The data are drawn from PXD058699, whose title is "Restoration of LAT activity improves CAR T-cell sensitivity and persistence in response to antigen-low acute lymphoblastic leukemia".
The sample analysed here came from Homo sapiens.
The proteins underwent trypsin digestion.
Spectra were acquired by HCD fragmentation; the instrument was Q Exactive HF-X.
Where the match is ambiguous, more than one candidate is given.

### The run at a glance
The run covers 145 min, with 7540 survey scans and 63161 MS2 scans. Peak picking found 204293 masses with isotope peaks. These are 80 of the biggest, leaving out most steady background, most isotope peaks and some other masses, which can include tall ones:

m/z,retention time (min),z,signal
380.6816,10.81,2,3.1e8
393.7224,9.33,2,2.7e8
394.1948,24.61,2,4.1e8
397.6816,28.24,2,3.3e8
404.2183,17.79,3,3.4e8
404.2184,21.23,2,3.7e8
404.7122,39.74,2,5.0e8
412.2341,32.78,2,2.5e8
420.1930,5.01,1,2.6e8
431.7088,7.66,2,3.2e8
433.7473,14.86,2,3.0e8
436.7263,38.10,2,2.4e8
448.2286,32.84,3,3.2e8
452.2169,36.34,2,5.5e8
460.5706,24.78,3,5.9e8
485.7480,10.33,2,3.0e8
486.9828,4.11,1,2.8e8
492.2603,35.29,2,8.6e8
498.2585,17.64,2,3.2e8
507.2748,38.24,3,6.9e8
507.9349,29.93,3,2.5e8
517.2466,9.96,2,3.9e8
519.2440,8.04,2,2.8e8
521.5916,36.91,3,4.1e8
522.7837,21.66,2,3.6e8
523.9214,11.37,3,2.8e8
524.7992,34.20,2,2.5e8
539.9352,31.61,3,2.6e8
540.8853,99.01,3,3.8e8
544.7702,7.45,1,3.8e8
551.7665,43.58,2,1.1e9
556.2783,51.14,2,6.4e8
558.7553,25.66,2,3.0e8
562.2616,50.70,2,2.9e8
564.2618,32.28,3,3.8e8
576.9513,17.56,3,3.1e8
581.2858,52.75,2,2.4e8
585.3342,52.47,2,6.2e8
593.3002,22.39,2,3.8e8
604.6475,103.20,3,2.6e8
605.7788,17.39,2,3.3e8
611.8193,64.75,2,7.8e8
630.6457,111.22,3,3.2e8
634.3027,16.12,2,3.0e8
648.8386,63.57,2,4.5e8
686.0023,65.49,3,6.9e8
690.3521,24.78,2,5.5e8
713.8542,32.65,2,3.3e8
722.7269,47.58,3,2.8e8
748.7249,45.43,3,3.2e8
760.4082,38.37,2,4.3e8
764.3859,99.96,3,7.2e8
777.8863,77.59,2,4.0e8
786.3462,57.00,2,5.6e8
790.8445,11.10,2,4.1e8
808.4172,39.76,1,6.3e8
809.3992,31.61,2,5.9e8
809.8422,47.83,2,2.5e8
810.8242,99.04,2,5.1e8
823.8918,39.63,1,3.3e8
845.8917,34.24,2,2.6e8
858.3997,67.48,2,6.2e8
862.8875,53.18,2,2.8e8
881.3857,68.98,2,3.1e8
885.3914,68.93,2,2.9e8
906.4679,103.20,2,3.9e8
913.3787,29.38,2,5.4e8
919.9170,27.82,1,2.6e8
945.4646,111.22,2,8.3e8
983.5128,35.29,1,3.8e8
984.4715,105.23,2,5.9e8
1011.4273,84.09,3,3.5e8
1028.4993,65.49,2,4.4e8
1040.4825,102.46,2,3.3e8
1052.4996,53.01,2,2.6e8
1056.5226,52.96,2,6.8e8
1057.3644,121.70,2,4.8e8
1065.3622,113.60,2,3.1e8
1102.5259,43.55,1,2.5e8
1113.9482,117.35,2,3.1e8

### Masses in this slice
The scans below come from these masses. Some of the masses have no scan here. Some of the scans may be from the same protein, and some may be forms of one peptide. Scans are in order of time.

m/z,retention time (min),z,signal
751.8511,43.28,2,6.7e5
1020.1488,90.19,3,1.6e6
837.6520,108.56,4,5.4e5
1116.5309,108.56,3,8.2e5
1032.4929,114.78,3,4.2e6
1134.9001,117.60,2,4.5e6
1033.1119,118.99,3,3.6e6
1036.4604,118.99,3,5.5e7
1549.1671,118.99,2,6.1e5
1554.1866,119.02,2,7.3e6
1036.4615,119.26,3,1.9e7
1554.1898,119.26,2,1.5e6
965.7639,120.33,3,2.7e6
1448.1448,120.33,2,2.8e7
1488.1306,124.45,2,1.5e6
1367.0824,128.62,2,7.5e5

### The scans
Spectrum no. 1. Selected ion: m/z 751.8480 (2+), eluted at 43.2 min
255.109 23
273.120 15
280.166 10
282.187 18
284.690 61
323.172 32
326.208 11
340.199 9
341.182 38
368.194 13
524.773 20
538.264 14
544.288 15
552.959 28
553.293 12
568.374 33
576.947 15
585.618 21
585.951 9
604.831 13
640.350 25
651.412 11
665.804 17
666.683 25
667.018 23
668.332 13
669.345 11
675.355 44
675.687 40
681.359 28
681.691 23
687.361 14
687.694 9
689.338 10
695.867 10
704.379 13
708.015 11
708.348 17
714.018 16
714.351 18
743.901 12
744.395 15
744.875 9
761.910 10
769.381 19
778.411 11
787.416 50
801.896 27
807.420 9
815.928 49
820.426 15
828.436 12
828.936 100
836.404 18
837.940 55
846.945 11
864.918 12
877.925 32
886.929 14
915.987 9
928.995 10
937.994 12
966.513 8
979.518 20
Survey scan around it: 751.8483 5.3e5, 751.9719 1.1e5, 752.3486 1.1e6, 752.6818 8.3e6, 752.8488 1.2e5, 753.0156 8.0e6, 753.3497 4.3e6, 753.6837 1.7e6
Possible identities:
1. TAPSS[+79.9663]PLTSPSDTR[+6.0201] [55%]
2. anything else [45%]
Marked peaks:
ion	m/z
y2	282.187
y10-H3PO4++	524.773
y12++	665.804
y6	668.332
y7	769.381
y9	979.518

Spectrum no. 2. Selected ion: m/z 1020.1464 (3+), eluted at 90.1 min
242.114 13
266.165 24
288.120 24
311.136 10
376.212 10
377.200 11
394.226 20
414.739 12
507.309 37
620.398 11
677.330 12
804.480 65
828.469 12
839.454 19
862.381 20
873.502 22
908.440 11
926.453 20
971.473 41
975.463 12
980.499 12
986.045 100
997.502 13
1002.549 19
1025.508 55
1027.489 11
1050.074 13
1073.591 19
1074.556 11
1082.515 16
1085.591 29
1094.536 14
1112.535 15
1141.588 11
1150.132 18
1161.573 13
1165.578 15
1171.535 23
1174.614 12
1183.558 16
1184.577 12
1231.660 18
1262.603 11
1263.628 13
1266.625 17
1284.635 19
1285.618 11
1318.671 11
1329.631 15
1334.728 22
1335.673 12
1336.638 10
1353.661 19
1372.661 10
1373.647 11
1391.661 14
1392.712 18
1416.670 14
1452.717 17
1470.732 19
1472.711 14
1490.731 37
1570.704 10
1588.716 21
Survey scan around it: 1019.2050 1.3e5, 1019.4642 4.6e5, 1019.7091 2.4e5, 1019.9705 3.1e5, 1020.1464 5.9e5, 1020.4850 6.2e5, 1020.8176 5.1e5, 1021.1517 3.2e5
Possible identities:
1. GEPFASHSLVSATSVGDSGTAES[+79.9663]PSLLQDK[+4.0251] [99%]
Marked peaks:
ion	m/z
y2	266.165
y3-H2O	376.212
y3-NH3	377.200
y3	394.226
y4	507.309
y5	620.398
b14-H2O++	677.330
y7	804.480
y8-H3PO4	873.502
b9-H2O	908.440
b9	926.453
y8	971.473
y9-H3PO4	1002.549
b10	1025.508
y10-H3PO4	1073.591
y22-H3PO4++	1074.556
y9-H2O	1082.515
b11-H2O	1094.536
b11	1112.535
b12-H2O	1165.578
y10	1171.535
y11-H3PO4	1174.614
b12	1183.558
y12-H3PO4	1231.660
b13-H2O	1266.625
b13	1284.635
y13-H3PO4	1318.671
y12	1329.631
b14-H2O	1353.661
y13	1416.670
b15-H2O	1452.717
b15	1470.732
y15-H3PO4	1490.731
y15-H2O	1570.704
y15	1588.716

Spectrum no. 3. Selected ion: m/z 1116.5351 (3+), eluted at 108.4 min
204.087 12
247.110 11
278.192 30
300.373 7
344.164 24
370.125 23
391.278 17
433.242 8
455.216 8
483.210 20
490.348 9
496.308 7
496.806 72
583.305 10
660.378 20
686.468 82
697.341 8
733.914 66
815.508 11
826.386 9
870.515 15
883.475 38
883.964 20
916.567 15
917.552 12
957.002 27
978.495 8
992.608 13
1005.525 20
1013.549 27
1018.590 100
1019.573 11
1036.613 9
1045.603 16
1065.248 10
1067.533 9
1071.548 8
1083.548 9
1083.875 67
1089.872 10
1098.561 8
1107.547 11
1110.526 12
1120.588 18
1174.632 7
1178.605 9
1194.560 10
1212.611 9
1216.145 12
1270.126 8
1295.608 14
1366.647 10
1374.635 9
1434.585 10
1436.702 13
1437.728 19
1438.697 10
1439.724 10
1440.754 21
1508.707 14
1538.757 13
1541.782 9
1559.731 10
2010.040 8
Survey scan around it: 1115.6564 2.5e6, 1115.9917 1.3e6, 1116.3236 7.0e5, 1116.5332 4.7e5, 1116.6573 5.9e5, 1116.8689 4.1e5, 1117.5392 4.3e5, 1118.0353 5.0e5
Possible identities:
1. K[+4.0251]TSFDQDS[+79.9663]DVDIFPSDFPTEPPSLPR[+6.0201]TGR[+6.0201] [90%]
Marked peaks:
ion	m/z
y9++	496.806
b5	583.305
y12++	660.378
y13++	733.914
b7	826.386
y16++	883.475
y17++	957.002
y9	992.608
y18++	1013.549
prec-H3PO4+++	1083.875
prec-H2O+++	1110.526
y20++	1120.588
y22-H3PO4++	1212.611
y23-H3PO4++	1270.126
y24-NH3++	1374.635
y27-H3PO4++	1508.707

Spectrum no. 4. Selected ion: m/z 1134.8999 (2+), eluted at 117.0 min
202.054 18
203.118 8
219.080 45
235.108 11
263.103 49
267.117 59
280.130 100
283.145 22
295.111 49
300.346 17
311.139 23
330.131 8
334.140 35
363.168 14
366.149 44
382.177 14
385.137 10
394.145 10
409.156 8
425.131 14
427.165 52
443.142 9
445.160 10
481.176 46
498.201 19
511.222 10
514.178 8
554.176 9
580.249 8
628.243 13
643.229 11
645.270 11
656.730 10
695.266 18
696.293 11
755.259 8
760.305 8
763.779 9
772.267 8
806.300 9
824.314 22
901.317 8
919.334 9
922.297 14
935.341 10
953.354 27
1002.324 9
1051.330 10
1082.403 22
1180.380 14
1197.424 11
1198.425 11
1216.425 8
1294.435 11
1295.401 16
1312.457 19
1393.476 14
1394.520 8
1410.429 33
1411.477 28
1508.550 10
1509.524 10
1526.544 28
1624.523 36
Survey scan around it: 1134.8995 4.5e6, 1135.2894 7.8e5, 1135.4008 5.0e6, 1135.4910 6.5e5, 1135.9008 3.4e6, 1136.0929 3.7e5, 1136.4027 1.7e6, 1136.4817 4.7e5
Possible identities:
1. YFAES[+79.9663]DEEEDDVDFAM[+15.9949]FN [99%]
Marked peaks:
ion	m/z
internal AM[+15.9949]	219.080
y2-NH3	263.103
internal M[+15.9949]F-CO	267.117
y2	280.130
a2	283.145
internal M[+15.9949]F	295.111
b2	311.139
internal DDV	330.131
internal DFA	334.140
y3-CH4SO	363.168
internal FAM[+15.9949]	366.149
b3	382.177
y3-H2O	409.156
y3	427.165
internal DDVD	445.160
y4-NH3	481.176
y4	498.201
b4	511.222
b5-H3PO4	580.249
y5-NH3	628.243
y5	645.270
b6-H3PO4	695.266
y6	760.305
b7-H3PO4	824.314
b7	922.297
b8-H3PO4	953.354
b8	1051.330
b9-H3PO4	1082.403
b9	1180.380
b10-H3PO4	1197.424
b10-H3PO4 isotope	1198.425
b10	1295.401
b11-H3PO4	1312.457
b11	1410.429
b13-H3PO4	1526.544
b13	1624.523

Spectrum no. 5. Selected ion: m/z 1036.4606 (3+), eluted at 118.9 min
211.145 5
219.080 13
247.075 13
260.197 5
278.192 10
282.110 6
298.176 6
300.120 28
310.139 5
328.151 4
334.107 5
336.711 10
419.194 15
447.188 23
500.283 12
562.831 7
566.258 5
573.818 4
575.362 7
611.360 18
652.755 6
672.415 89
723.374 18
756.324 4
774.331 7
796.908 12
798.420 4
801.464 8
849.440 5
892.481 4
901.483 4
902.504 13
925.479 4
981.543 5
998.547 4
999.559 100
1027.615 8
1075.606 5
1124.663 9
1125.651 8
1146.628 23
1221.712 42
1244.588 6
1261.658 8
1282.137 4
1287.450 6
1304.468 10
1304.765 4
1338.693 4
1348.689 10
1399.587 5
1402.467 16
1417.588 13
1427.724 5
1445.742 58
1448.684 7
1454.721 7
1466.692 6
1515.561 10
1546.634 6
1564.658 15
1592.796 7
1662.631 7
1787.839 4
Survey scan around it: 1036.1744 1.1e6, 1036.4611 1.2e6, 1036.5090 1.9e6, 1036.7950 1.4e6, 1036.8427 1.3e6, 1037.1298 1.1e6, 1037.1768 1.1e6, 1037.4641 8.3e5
Possible identities:
1. K[+4.0251]TS[+79.9663]FDQDS[+79.9663]DVDIFPSDFPTEPPSLPR[+6.0201] [45%]
2. K[+4.0251]T[+79.9663]S[+79.9663]FDQDSDVDIFPSDFPTEPPSLPR[+6.0201] [30%]
3. K[+4.0251]T[+79.9663]SFDQDS[+79.9663]DVDIFPSDFPTEPPSLPR[+6.0201] [25%]
Marked peaks (best match):
ion	m/z
internal LP	211.145
y2	278.192
internal PSD-H2O	282.110
internal PSL	298.176
internal PSD	300.120
internal PTE-H2O	310.139
internal PTE	328.151
y6++	336.711
internal FPSD	447.188
y9++	500.283
y10++	573.818
y5	575.362
b11-H3PO4++	652.755
y6	672.415
y13++	723.374
y14++	796.908
y7	801.464
y8	902.504
y9-H2O	981.543
y9	999.559
y10	1146.628
y11	1261.658
b10	1287.450
y12	1348.689
b11	1402.467
b12-H3PO4	1417.588
y13-H2O	1427.724
y13	1445.742
b12	1515.561
b13-H3PO4	1564.658
y14	1592.796
b13	1662.631

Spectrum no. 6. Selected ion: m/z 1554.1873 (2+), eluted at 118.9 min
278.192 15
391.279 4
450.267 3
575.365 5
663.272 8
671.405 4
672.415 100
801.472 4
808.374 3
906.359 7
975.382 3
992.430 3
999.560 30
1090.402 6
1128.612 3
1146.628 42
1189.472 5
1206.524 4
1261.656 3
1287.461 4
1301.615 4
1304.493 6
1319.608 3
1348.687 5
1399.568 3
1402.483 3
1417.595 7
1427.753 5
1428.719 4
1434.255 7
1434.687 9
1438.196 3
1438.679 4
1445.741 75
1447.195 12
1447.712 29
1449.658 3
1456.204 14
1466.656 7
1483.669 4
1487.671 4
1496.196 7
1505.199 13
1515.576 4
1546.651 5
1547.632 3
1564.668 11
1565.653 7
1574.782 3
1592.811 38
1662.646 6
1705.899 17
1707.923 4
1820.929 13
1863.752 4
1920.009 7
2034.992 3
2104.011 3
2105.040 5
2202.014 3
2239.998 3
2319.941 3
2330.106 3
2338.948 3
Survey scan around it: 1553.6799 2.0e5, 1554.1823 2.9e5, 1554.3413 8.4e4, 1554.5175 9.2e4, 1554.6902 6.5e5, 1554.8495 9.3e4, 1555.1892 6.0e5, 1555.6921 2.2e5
Possible identities:
1. K[+4.0251]TS[+79.9663]FDQDS[+79.9663]DVDIFPSDFPTEPPSLPR[+6.0201] [55%]
2. K[+4.0251]T[+79.9663]SFDQDS[+79.9663]DVDIFPSDFPTEPPSLPR[+6.0201] [40%]
Marked peaks (best match):
ion	m/z
y2	278.192
y3	391.279
b4-H3PO4	450.267
y5	575.365
b5	663.272
y6	672.415
b7-H3PO4	808.374
b7	906.359
b8-H3PO4	975.382
y9	999.560
b9-H3PO4	1090.402
y10-H2O	1128.612
y10	1146.628
b10-H3PO4	1189.472
y11	1261.656
b10	1287.461
b11-H3PO4	1304.493
y12	1348.687
b11	1402.483
b12-H3PO4	1417.595
y13-NH3	1428.719
y13	1445.741
prec-H3PO4++	1505.199
b12	1515.576
b13-H3PO4	1564.668
y14-H2O	1574.782
y14	1592.811
b13	1662.646
y15	1705.899
y16	1820.929
b16-H3PO4	1863.752
y17	1920.009
y18	2034.992
y19	2202.014

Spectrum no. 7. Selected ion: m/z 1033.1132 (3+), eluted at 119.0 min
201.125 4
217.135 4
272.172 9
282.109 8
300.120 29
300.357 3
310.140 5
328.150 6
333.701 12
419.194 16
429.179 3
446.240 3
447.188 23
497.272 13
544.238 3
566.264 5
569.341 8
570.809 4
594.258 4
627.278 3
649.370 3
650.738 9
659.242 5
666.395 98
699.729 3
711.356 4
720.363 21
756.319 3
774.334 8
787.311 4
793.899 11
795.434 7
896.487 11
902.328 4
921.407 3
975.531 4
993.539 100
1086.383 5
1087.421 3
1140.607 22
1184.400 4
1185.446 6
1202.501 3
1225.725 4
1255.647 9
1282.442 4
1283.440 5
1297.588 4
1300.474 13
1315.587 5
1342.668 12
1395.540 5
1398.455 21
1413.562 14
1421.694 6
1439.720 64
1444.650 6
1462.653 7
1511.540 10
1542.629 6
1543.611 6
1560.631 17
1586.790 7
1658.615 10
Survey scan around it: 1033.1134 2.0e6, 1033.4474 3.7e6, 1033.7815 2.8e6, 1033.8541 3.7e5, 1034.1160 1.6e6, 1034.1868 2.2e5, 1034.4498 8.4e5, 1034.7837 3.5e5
Possible identities:
1. KTS[+79.9663]FDQDS[+79.9663]DVDIFPSDFPTEPPSLPR [60%]
2. KT[+79.9663]SFDQDS[+79.9663]DVDIFPSDFPTEPPSLPR [40%]
Marked peaks (best match):
ion	m/z
internal SL	201.125
y2	272.172
internal PSD-H2O	282.109
internal PSD	300.120
internal PTE-H2O	310.140
internal PTE	328.150
y6++	333.701
b4-H3PO4	446.240
internal FPSD	447.188
y9++	497.272
internal PSDFP	544.238
y5	569.341
y10++	570.809
y6-NH3	649.370
b11-H3PO4++	650.738
b5	659.242
y6	666.395
b11++	699.729
y13-H2O++	711.356
y13++	720.363
b6	787.311
y14++	793.899
y7	795.434
y8	896.487
b7	902.328
y9-H2O	975.531
y9	993.539
b9-H3PO4	1086.383
y10	1140.607
b10-H3PO4	1185.446
y11	1255.647
b11-H3PO4	1300.474
y12	1342.668
b11	1398.455
y13-H2O	1421.694
y13	1439.720
b12	1511.540
b13-H3PO4	1560.631
y14	1586.790
b13	1658.615

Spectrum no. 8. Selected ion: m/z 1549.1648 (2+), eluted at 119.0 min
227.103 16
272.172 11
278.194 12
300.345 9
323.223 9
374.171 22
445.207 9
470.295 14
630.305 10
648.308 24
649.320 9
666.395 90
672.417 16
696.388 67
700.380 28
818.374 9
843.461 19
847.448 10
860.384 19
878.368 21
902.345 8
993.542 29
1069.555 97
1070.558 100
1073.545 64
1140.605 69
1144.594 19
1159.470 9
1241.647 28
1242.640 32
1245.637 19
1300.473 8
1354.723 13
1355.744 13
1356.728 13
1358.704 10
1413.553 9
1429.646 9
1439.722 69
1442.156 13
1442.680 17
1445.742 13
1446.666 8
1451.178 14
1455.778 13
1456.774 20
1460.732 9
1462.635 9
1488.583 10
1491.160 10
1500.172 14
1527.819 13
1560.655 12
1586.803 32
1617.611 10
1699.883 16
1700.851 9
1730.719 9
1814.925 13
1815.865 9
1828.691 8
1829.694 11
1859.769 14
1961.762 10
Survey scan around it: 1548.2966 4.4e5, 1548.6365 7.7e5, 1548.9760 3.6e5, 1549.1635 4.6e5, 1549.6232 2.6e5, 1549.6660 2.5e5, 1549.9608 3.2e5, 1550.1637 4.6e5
Possible identities:
1. KTS[+79.9663]FDQDS[+79.9663]DVDIFPSDFPTEPPSLPR [55%]
2. KT[+79.9663]SFDQDS[+79.9663]DVDIFPSDFPTEPPSLPR [30%]
3. anything else [15%]
Marked peaks (best match):
ion	m/z
y2	272.172
y6	666.395
b7	902.345
y9	993.542
y10	1140.605
b11-H3PO4	1300.473
b24++	1413.553
y13	1439.722
prec-H3PO4++	1500.172
b13-H3PO4	1560.655
y14	1586.803
y15	1699.883
y16	1814.925
b16-H3PO4	1859.769

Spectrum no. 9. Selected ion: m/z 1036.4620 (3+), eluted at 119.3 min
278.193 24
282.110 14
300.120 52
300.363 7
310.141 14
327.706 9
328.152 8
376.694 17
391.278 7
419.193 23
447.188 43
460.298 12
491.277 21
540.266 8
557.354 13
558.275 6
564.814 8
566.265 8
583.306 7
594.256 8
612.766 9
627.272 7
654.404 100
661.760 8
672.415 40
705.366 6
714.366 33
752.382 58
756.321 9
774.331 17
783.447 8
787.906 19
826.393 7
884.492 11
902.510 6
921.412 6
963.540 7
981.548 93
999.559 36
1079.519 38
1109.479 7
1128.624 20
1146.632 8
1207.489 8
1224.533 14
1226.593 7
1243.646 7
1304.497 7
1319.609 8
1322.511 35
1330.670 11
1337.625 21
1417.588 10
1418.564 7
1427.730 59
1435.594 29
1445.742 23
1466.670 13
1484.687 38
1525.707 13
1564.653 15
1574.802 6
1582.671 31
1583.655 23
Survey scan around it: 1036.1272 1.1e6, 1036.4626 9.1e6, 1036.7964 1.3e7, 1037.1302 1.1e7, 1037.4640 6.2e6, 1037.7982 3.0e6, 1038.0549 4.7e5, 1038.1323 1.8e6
Against scan 3, this peptide measures about 240.22 Da lighter. The peaks in common include scan 3's b5 and b7. Moved by the same mass, divided by the ion's charge: that scan's y9 to 752.382 (y6 here), y9++ to 376.694 (y6++ here), y12++ to 540.266 (y9++ here).
Possible identities:
1. K[+4.0251]TSFDQDS[+79.9663]DVDIFPSDFPTEPPS[+79.9663]LPR[+6.0201] [98%]
Marked peaks:
ion	m/z
y2	278.193
internal PSD-H2O	282.110
internal PSD	300.120
internal PTE-H2O	310.141
y6-H3PO4++	327.706
internal PTE	328.152
y6++	376.694
y3	391.278
internal FPSD	447.188
y4-H3PO4	460.298
y9-H3PO4++	491.277
y9++	540.266
y5-H3PO4	557.354
y4	558.275
y10-H3PO4++	564.814
b5	583.306
b11-H3PO4++	612.766
y6-H3PO4	654.404
b11++	661.760
y13-H3PO4++	714.366
y6	752.382
y7-H3PO4	783.447
y14-H3PO4++	787.906
b7	826.393
y8-H3PO4	884.492
y9-H3PO4	981.548
y9	1079.519
y10-H3PO4	1128.624
b10	1207.489
b11-H3PO4	1224.533
y10	1226.593
y11-H3PO4	1243.646
b11-H2O	1304.497
b11	1322.511
y12-H3PO4	1330.670
b12-H3PO4	1337.625
b12-H2O	1417.588
b12-NH3	1418.564
y13-H3PO4	1427.730
b12	1435.594
b13-H3PO4	1484.687
y13	1525.707
b13-H2O	1564.653
y14-H3PO4	1574.802
b13	1582.671

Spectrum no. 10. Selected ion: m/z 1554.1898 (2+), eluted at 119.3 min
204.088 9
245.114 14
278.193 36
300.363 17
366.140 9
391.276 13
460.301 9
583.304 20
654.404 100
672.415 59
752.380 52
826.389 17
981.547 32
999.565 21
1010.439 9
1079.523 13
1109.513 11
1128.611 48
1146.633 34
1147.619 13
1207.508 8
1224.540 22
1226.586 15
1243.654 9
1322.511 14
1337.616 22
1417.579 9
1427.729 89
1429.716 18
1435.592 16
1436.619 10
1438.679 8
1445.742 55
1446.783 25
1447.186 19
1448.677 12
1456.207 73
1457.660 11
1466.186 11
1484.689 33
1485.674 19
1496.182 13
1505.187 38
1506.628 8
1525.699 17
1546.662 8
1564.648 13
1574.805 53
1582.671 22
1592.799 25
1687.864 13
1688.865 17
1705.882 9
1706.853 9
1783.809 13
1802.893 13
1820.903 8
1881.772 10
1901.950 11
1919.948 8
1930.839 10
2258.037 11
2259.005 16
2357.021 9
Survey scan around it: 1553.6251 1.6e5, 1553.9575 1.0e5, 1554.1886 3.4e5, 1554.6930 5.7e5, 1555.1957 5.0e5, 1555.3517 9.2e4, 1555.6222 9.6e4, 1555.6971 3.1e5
The same neutral mass as scan 9, in a different charge state and at about the same time. Recurring here: that scan's b12, b13, y2, y3, y6, y9, y10 and y13.
Possible identities:
1. K[+4.0251]TSFDQDS[+79.9663]DVDIFPSDFPTEPPS[+79.9663]LPR[+6.0201] [99%]
Marked peaks:
ion	m/z
y2	278.193
y3	391.276
y4-H3PO4	460.301
b5	583.304
y6-H3PO4	654.404
y6	752.380
b7	826.389
y9-H3PO4	981.547
b9-H3PO4	1010.439
y9	1079.523
b10-H3PO4	1109.513
y10-H3PO4	1128.611
b11-H3PO4	1224.540
y10	1226.586
b11	1322.511
b12-H3PO4	1337.616
b12-H2O	1417.579
y13-H3PO4	1427.729
b12	1435.592
b13-H3PO4	1484.689
prec-H3PO4++	1505.187
y13	1525.699
b13-H2O	1564.648
y14-H3PO4	1574.805
b13	1582.671
b16-H3PO4	1783.809
y16-H3PO4	1802.893
b16	1881.772

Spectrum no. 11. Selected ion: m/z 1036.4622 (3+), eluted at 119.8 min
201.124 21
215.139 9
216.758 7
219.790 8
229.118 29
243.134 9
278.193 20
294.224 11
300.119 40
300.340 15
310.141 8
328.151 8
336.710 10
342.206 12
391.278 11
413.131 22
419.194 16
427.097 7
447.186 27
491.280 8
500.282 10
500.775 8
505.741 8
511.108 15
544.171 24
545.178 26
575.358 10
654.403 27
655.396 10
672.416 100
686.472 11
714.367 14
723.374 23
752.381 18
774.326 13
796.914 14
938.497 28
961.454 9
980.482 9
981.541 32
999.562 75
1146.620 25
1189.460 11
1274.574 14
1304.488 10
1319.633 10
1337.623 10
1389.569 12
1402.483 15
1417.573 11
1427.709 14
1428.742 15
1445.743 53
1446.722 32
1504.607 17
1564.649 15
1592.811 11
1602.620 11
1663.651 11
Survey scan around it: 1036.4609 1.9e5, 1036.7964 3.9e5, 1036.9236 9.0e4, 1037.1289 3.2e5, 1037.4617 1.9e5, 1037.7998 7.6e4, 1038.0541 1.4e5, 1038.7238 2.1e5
Possible identities:
1. K[+4.0251]TS[+79.9663]FDQDS[+79.9663]DVDIFPSDFPTEPPSLPR[+6.0201] [40%]
2. K[+4.0251]T[+79.9663]S[+79.9663]FDQDSDVDIFPSDFPTEPPSLPR[+6.0201] [25%]
3. K[+4.0251]T[+79.9663]SFDQDS[+79.9663]DVDIFPSDFPTEPPSLPR[+6.0201] [25%]
Marked peaks (best match):
ion	m/z
internal SL	201.124
internal DI	229.118
y2	278.193
internal PSD	300.119
internal PTE-H2O	310.141
internal PTE	328.151
y6++	336.710
y3	391.278
internal FPSD	447.186
y9-H2O++	491.280
y9++	500.282
y5	575.358
y6-H2O	654.403
y6-NH3	655.396
y6	672.416
y13-H2O++	714.367
y13++	723.374
y14++	796.914
y9-H2O	981.541
y9	999.562
y10	1146.620
b11	1402.483
b12-H3PO4	1417.573
y13	1445.743
b13-H3PO4	1564.649
y14	1592.811

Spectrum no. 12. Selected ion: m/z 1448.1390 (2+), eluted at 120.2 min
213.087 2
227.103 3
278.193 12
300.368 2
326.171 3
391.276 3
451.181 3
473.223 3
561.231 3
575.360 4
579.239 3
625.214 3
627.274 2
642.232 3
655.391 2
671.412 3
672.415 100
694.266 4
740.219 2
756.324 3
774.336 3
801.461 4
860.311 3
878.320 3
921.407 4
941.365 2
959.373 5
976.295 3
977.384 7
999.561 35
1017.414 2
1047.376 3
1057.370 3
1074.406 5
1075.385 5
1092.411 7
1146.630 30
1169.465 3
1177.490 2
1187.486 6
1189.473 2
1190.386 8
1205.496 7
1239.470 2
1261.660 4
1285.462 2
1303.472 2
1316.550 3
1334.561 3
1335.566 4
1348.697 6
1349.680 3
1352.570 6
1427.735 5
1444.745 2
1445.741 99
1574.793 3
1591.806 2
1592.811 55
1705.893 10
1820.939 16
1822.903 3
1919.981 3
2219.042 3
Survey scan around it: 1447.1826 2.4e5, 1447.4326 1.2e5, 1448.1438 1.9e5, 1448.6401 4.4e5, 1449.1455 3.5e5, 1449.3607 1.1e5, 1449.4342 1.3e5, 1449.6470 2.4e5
Possible identities:
1. TSFDQDS[+79.9663]DVDIFPSDFPTEPPSLPR[+6.0201] [99%]
Marked peaks:
ion	m/z
internal EP	227.103
y2	278.193
y3	391.276
b4	451.181
b5-H2O	561.231
y5	575.360
b5	579.239
y6-NH3	655.391
y6	672.415
b6	694.266
y7	801.461
b8-H3PO4	878.320
b8	976.295
b9-H3PO4	977.384
y9	999.561
b9-H2O	1057.370
b10-H3PO4	1092.411
y10	1146.630
b10	1190.386
b11-H3PO4	1205.496
y11	1261.660
b11-H2O	1285.462
b11	1303.472
y12	1348.697
b12-H3PO4	1352.570
y13-H2O	1427.735
y13	1445.741
y14-H2O	1574.793
y14	1592.811
y15	1705.893
y16	1820.939
y17	1919.981
y20-H3PO4	2219.042

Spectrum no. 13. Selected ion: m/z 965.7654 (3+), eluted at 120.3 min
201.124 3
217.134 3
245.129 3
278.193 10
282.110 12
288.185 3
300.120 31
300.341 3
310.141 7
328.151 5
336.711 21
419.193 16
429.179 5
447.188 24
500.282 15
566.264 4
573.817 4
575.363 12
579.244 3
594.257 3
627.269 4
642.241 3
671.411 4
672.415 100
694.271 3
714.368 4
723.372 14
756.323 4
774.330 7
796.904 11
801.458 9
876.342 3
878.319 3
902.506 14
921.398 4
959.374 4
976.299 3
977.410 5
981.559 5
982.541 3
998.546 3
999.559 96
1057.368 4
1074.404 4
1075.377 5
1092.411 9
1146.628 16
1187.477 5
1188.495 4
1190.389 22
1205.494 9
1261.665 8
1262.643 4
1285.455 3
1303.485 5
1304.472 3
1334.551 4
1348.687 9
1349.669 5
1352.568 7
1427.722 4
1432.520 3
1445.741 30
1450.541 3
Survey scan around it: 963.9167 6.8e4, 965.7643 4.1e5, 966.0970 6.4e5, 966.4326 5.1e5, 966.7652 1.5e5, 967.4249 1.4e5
Same neutral mass as scan 12, in a different charge state and at about the same time. The peaks in common include scan 12's y5, y6, y7, y9, y10, y11, y12 and y13.
Possible identities:
1. TSFDQDS[+79.9663]DVDIFPSDFPTEPPSLPR[+6.0201] [98%]
Marked peaks:
ion	m/z
internal SL	201.124
internal FP-CO	217.134
internal FP	245.129
y2	278.193
internal PSD-H2O	282.110
y5++	288.185
internal PSD	300.120
internal PTE-H2O	310.141
internal PTE	328.151
y6++	336.711
internal FPSD	447.188
y9++	500.282
y10++	573.817
y5	575.363
b5	579.244
y6	672.415
b6	694.271
y13-H2O++	714.368
y13++	723.372
y14++	796.904
y7	801.458
b8-H3PO4	878.319
y8	902.506
b8	976.299
y9-NH3	982.541
y9	999.559
b10-H3PO4	1092.411
y10	1146.628
b10	1190.389
b11-H3PO4	1205.494
y11	1261.665
b11-H2O	1285.455
b11	1303.485
y12	1348.687
b12-H3PO4	1352.568
y13-H2O	1427.722
y13	1445.741
b12	1450.541

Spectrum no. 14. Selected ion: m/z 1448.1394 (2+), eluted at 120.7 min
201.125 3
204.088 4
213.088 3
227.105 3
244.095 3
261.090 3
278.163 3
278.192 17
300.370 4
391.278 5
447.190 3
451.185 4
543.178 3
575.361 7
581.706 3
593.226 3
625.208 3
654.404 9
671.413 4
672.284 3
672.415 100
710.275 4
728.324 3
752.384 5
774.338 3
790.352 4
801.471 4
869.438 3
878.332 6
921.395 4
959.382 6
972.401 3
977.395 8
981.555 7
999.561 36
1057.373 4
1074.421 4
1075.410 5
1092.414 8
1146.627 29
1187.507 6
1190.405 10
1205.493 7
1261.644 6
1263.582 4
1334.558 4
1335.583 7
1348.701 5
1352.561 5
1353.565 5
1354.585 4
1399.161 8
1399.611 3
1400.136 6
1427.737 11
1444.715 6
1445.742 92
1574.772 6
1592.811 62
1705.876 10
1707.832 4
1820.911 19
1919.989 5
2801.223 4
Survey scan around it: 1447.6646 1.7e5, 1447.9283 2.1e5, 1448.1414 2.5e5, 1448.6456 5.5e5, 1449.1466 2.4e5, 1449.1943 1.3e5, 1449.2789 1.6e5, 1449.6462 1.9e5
Same precursor as scan 12 and at about the same time. Recurring here: that scan's y10, y11, y12, y13, y14, y15, y16 and y17.
Possible identities:
1. TSFDQDS[+79.9663]DVDIFPSDFPTEPPSLPR[+6.0201] [95%]
Marked peaks:
ion	m/z
internal SL	201.125
internal EP	227.105
internal DQ	244.095
y2	278.192
y3	391.278
internal FPSD	447.190
b4	451.185
y5	575.361
y6-H2O	654.404
y6	672.415
b9-H3PO4	977.395
y9-H2O	981.555
y9	999.561
b10-H3PO4	1092.414
y10	1146.627
b10	1190.405
b11-H3PO4	1205.493
y11	1261.644
y12	1348.701
b12-H3PO4	1352.561
b12-H3PO4 isotope	1353.565
prec-H3PO4++	1399.161
y13-H2O	1427.737
y13	1445.742
y14	1592.811
y15	1705.876
y16	1820.911
y17	1919.989

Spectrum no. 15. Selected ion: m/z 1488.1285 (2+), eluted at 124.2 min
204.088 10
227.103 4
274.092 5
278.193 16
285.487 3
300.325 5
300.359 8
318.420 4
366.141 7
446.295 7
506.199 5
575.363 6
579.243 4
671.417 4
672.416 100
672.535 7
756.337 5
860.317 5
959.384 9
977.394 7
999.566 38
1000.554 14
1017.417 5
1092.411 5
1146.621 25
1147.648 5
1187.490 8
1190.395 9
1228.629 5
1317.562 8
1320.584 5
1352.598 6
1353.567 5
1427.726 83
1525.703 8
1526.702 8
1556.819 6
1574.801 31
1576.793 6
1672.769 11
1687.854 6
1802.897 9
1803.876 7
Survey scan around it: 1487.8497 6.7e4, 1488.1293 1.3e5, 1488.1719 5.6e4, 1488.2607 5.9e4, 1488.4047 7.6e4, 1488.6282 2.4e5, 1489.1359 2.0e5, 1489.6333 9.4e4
Relative to scan 13, this peptide measures about 79.97 Da heavier. Recurring here: that scan's b5, b10, y2, y5, y6, y9 and y10. Moved by the same mass: that scan's y13 to 1525.703.
Possible identities:
1. TSFDQDS[+79.9663]DVDIFPS[+79.9663]DFPTEPPSLPR[+6.0201] [50%]
2. TS[+79.9663]FDQDSDVDIFPS[+79.9663]DFPTEPPSLPR[+6.0201] [20%]
3. T[+79.9663]SFDQDSDVDIFPS[+79.9663]DFPTEPPSLPR[+6.0201] [15%]
Marked peaks (best match):
ion	m/z
internal EP	227.103
y2	278.193
y5	575.363
b5	579.243
y6	672.416
b9-H3PO4	977.394
y9	999.566
b10-H3PO4	1092.411
y10	1146.621
b10	1190.395
y13-H3PO4	1427.726
y13	1525.703
y13 isotope	1526.702
y14-H3PO4	1574.801
y14	1672.769
y16-H3PO4	1802.897

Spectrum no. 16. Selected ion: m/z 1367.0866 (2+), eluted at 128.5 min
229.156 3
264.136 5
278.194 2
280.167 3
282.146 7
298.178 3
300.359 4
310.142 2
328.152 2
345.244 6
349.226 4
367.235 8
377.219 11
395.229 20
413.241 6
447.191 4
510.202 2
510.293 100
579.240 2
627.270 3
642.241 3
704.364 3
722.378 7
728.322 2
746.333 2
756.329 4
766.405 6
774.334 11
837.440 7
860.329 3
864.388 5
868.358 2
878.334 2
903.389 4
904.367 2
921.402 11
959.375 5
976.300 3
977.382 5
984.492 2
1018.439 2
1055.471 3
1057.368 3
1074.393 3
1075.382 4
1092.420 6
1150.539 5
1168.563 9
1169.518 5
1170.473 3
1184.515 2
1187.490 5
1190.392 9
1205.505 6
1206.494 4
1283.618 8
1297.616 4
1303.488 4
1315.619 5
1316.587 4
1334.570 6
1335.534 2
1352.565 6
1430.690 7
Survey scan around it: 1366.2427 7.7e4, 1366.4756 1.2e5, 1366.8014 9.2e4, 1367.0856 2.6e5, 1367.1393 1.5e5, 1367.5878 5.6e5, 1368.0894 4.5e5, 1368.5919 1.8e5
Relative to scan 12, this peptide measures about 162.10 Da lighter. Shared peaks include scan 12's b5, b8, b10 and b11. Moved by the same mass: that scan's y9 to 837.440 (y8 here), y13 to 1283.618 (y12 here), y14 to 1430.690 (y13 here).
Possible identities:
1. TSFDQDS[+79.9663]DVDIFPSDFPTEPPSLP [85%]
2. anything else [15%]
Marked peaks:
ion	m/z
y2	229.156
internal PPS-H2O	264.136
internal PPS	282.146
y3-H2O	298.178
internal PTE-H2O	310.142
internal PTE	328.152
y4-H2O	395.229
y4	413.241
internal FPSD	447.191
y5	510.293
b5	579.240
y7-H2O	722.378
y8	837.440
b8	976.300
b9-H3PO4	977.382
y9	984.492
b9-H2O	1057.368
b9	1075.382
b10-H3PO4	1092.420
y11-H2O	1168.563
b10	1190.392
b11-H3PO4	1205.505
y12	1283.618
b11	1303.488
b12-H3PO4	1352.565
y13	1430.690

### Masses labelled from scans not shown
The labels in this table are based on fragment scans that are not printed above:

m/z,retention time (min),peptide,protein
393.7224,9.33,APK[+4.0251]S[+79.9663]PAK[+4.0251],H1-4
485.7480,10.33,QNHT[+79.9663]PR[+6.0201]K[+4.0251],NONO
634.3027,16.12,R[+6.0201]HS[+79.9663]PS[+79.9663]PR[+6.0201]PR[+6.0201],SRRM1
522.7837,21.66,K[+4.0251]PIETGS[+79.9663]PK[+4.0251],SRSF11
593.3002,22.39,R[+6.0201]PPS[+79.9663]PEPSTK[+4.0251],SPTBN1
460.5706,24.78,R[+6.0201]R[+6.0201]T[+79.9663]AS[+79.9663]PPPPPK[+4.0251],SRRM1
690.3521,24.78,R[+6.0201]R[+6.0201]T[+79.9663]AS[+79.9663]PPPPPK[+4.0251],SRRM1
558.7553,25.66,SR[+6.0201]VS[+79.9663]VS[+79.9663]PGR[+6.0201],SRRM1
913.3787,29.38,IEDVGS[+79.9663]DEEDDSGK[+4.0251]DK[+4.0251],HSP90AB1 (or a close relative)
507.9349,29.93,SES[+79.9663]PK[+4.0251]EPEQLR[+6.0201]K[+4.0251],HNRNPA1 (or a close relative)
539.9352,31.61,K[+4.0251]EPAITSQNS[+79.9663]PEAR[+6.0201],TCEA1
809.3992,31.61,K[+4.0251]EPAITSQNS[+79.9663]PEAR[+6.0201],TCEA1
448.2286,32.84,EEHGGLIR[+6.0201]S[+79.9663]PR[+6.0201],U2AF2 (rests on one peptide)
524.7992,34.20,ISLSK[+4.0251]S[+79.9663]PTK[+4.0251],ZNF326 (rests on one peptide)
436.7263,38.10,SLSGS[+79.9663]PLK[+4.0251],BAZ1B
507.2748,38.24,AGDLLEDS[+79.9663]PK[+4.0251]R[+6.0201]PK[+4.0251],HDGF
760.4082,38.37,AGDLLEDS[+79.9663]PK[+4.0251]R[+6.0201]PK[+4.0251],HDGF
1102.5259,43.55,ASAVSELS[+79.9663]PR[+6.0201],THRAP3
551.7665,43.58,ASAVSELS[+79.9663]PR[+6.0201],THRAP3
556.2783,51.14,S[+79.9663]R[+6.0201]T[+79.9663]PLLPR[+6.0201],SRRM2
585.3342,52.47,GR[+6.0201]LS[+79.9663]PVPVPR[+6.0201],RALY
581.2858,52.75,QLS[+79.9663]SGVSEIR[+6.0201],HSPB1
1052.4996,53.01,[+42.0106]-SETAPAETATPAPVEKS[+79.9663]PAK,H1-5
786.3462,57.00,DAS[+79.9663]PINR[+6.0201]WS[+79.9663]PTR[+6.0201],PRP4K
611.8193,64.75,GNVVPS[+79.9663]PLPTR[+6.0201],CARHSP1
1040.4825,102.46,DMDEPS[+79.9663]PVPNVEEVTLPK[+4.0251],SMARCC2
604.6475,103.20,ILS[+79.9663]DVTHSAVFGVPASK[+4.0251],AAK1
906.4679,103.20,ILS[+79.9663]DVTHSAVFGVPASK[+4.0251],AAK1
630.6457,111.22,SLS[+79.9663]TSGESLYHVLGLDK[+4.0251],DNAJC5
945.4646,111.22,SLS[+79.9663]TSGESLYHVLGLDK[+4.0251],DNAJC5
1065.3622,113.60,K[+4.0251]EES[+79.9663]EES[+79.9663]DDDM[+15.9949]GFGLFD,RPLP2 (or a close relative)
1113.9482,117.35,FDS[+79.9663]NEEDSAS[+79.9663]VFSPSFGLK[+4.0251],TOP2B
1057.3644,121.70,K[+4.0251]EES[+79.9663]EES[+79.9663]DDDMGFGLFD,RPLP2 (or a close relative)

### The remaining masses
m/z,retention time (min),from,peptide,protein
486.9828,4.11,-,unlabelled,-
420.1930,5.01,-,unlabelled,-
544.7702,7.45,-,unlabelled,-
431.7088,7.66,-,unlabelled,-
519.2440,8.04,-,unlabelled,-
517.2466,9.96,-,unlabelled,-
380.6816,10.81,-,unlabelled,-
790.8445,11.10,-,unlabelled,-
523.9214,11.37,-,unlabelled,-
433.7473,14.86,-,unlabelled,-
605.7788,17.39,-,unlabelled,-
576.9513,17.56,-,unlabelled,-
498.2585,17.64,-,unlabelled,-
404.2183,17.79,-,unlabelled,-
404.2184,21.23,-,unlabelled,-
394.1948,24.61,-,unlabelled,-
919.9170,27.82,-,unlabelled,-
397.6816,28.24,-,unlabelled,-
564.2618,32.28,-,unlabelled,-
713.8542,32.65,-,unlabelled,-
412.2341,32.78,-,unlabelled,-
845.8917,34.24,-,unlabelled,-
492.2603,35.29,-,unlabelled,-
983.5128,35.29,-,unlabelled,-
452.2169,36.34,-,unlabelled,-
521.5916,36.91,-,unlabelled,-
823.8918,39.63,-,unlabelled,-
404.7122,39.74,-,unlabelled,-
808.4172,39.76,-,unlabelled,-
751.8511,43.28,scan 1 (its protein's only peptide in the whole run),TAPSS[+79.9663]PLTSPSDTR[+6.0201] (uncertain),"TEX2, if the peptide is right (rests on one peptide)"
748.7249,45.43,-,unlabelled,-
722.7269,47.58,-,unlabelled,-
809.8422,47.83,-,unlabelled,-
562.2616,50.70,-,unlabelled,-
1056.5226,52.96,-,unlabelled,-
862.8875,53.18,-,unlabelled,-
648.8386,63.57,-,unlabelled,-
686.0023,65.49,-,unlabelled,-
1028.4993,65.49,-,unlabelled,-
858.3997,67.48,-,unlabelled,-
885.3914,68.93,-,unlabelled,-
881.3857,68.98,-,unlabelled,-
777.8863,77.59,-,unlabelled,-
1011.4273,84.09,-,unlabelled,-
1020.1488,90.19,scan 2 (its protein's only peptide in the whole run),GEPFASHSLVSATSVGDSGTAES[+79.9663]PSLLQDK[+4.0251],RBM41 (rests on one peptide)
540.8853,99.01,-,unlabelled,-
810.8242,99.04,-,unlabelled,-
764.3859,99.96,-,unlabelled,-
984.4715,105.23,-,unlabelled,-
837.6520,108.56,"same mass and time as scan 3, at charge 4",K[+4.0251]TSFDQDS[+79.9663]DVDIFPSDFPTEPPSLPR[+6.0201]TGR[+6.0201],TOP2B
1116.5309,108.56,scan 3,K[+4.0251]TSFDQDS[+79.9663]DVDIFPSDFPTEPPSLPR[+6.0201]TGR[+6.0201],TOP2B
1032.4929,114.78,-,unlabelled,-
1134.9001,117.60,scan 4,YFAES[+79.9663]DEEEDDVDFAM[+15.9949]FN,TOP2B
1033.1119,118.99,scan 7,KTS[+79.9663]FDQDS[+79.9663]DVDIFPSDFPTEPPSLPR (site uncertain),TOP2B
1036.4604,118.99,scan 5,K[+4.0251]TS[+79.9663]FDQDS[+79.9663]DVDIFPSDFPTEPPSLPR[+6.0201] (site uncertain),TOP2B
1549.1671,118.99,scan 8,KTS[+79.9663]FDQDS[+79.9663]DVDIFPSDFPTEPPSLPR (site uncertain),TOP2B
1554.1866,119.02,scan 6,K[+4.0251]TS[+79.9663]FDQDS[+79.9663]DVDIFPSDFPTEPPSLPR[+6.0201] (site uncertain),TOP2B
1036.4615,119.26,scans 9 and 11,K[+4.0251]TSFDQDS[+79.9663]DVDIFPSDFPTEPPS[+79.9663]LPR[+6.0201],TOP2B
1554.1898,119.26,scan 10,K[+4.0251]TSFDQDS[+79.9663]DVDIFPSDFPTEPPS[+79.9663]LPR[+6.0201],TOP2B
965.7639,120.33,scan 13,TSFDQDS[+79.9663]DVDIFPSDFPTEPPSLPR[+6.0201],TOP2B
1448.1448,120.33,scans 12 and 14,TSFDQDS[+79.9663]DVDIFPSDFPTEPPSLPR[+6.0201],TOP2B
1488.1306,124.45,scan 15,TSFDQDS[+79.9663]DVDIFPS[+79.9663]DFPTEPPSLPR[+6.0201] (site uncertain),TOP2B
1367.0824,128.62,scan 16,TSFDQDS[+79.9663]DVDIFPSDFPTEPPSLP,TOP2B

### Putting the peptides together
- Scans 3, 4, 5, 6, 7, 8, 9, 10, 11, 12, 13, 14, 15 and 16: 5 peptides of DNA topoisomerase 2-beta (TOP2B, Q02880). These scans cover residues 1574-1602 and 1609-1626 of its 1626 residues.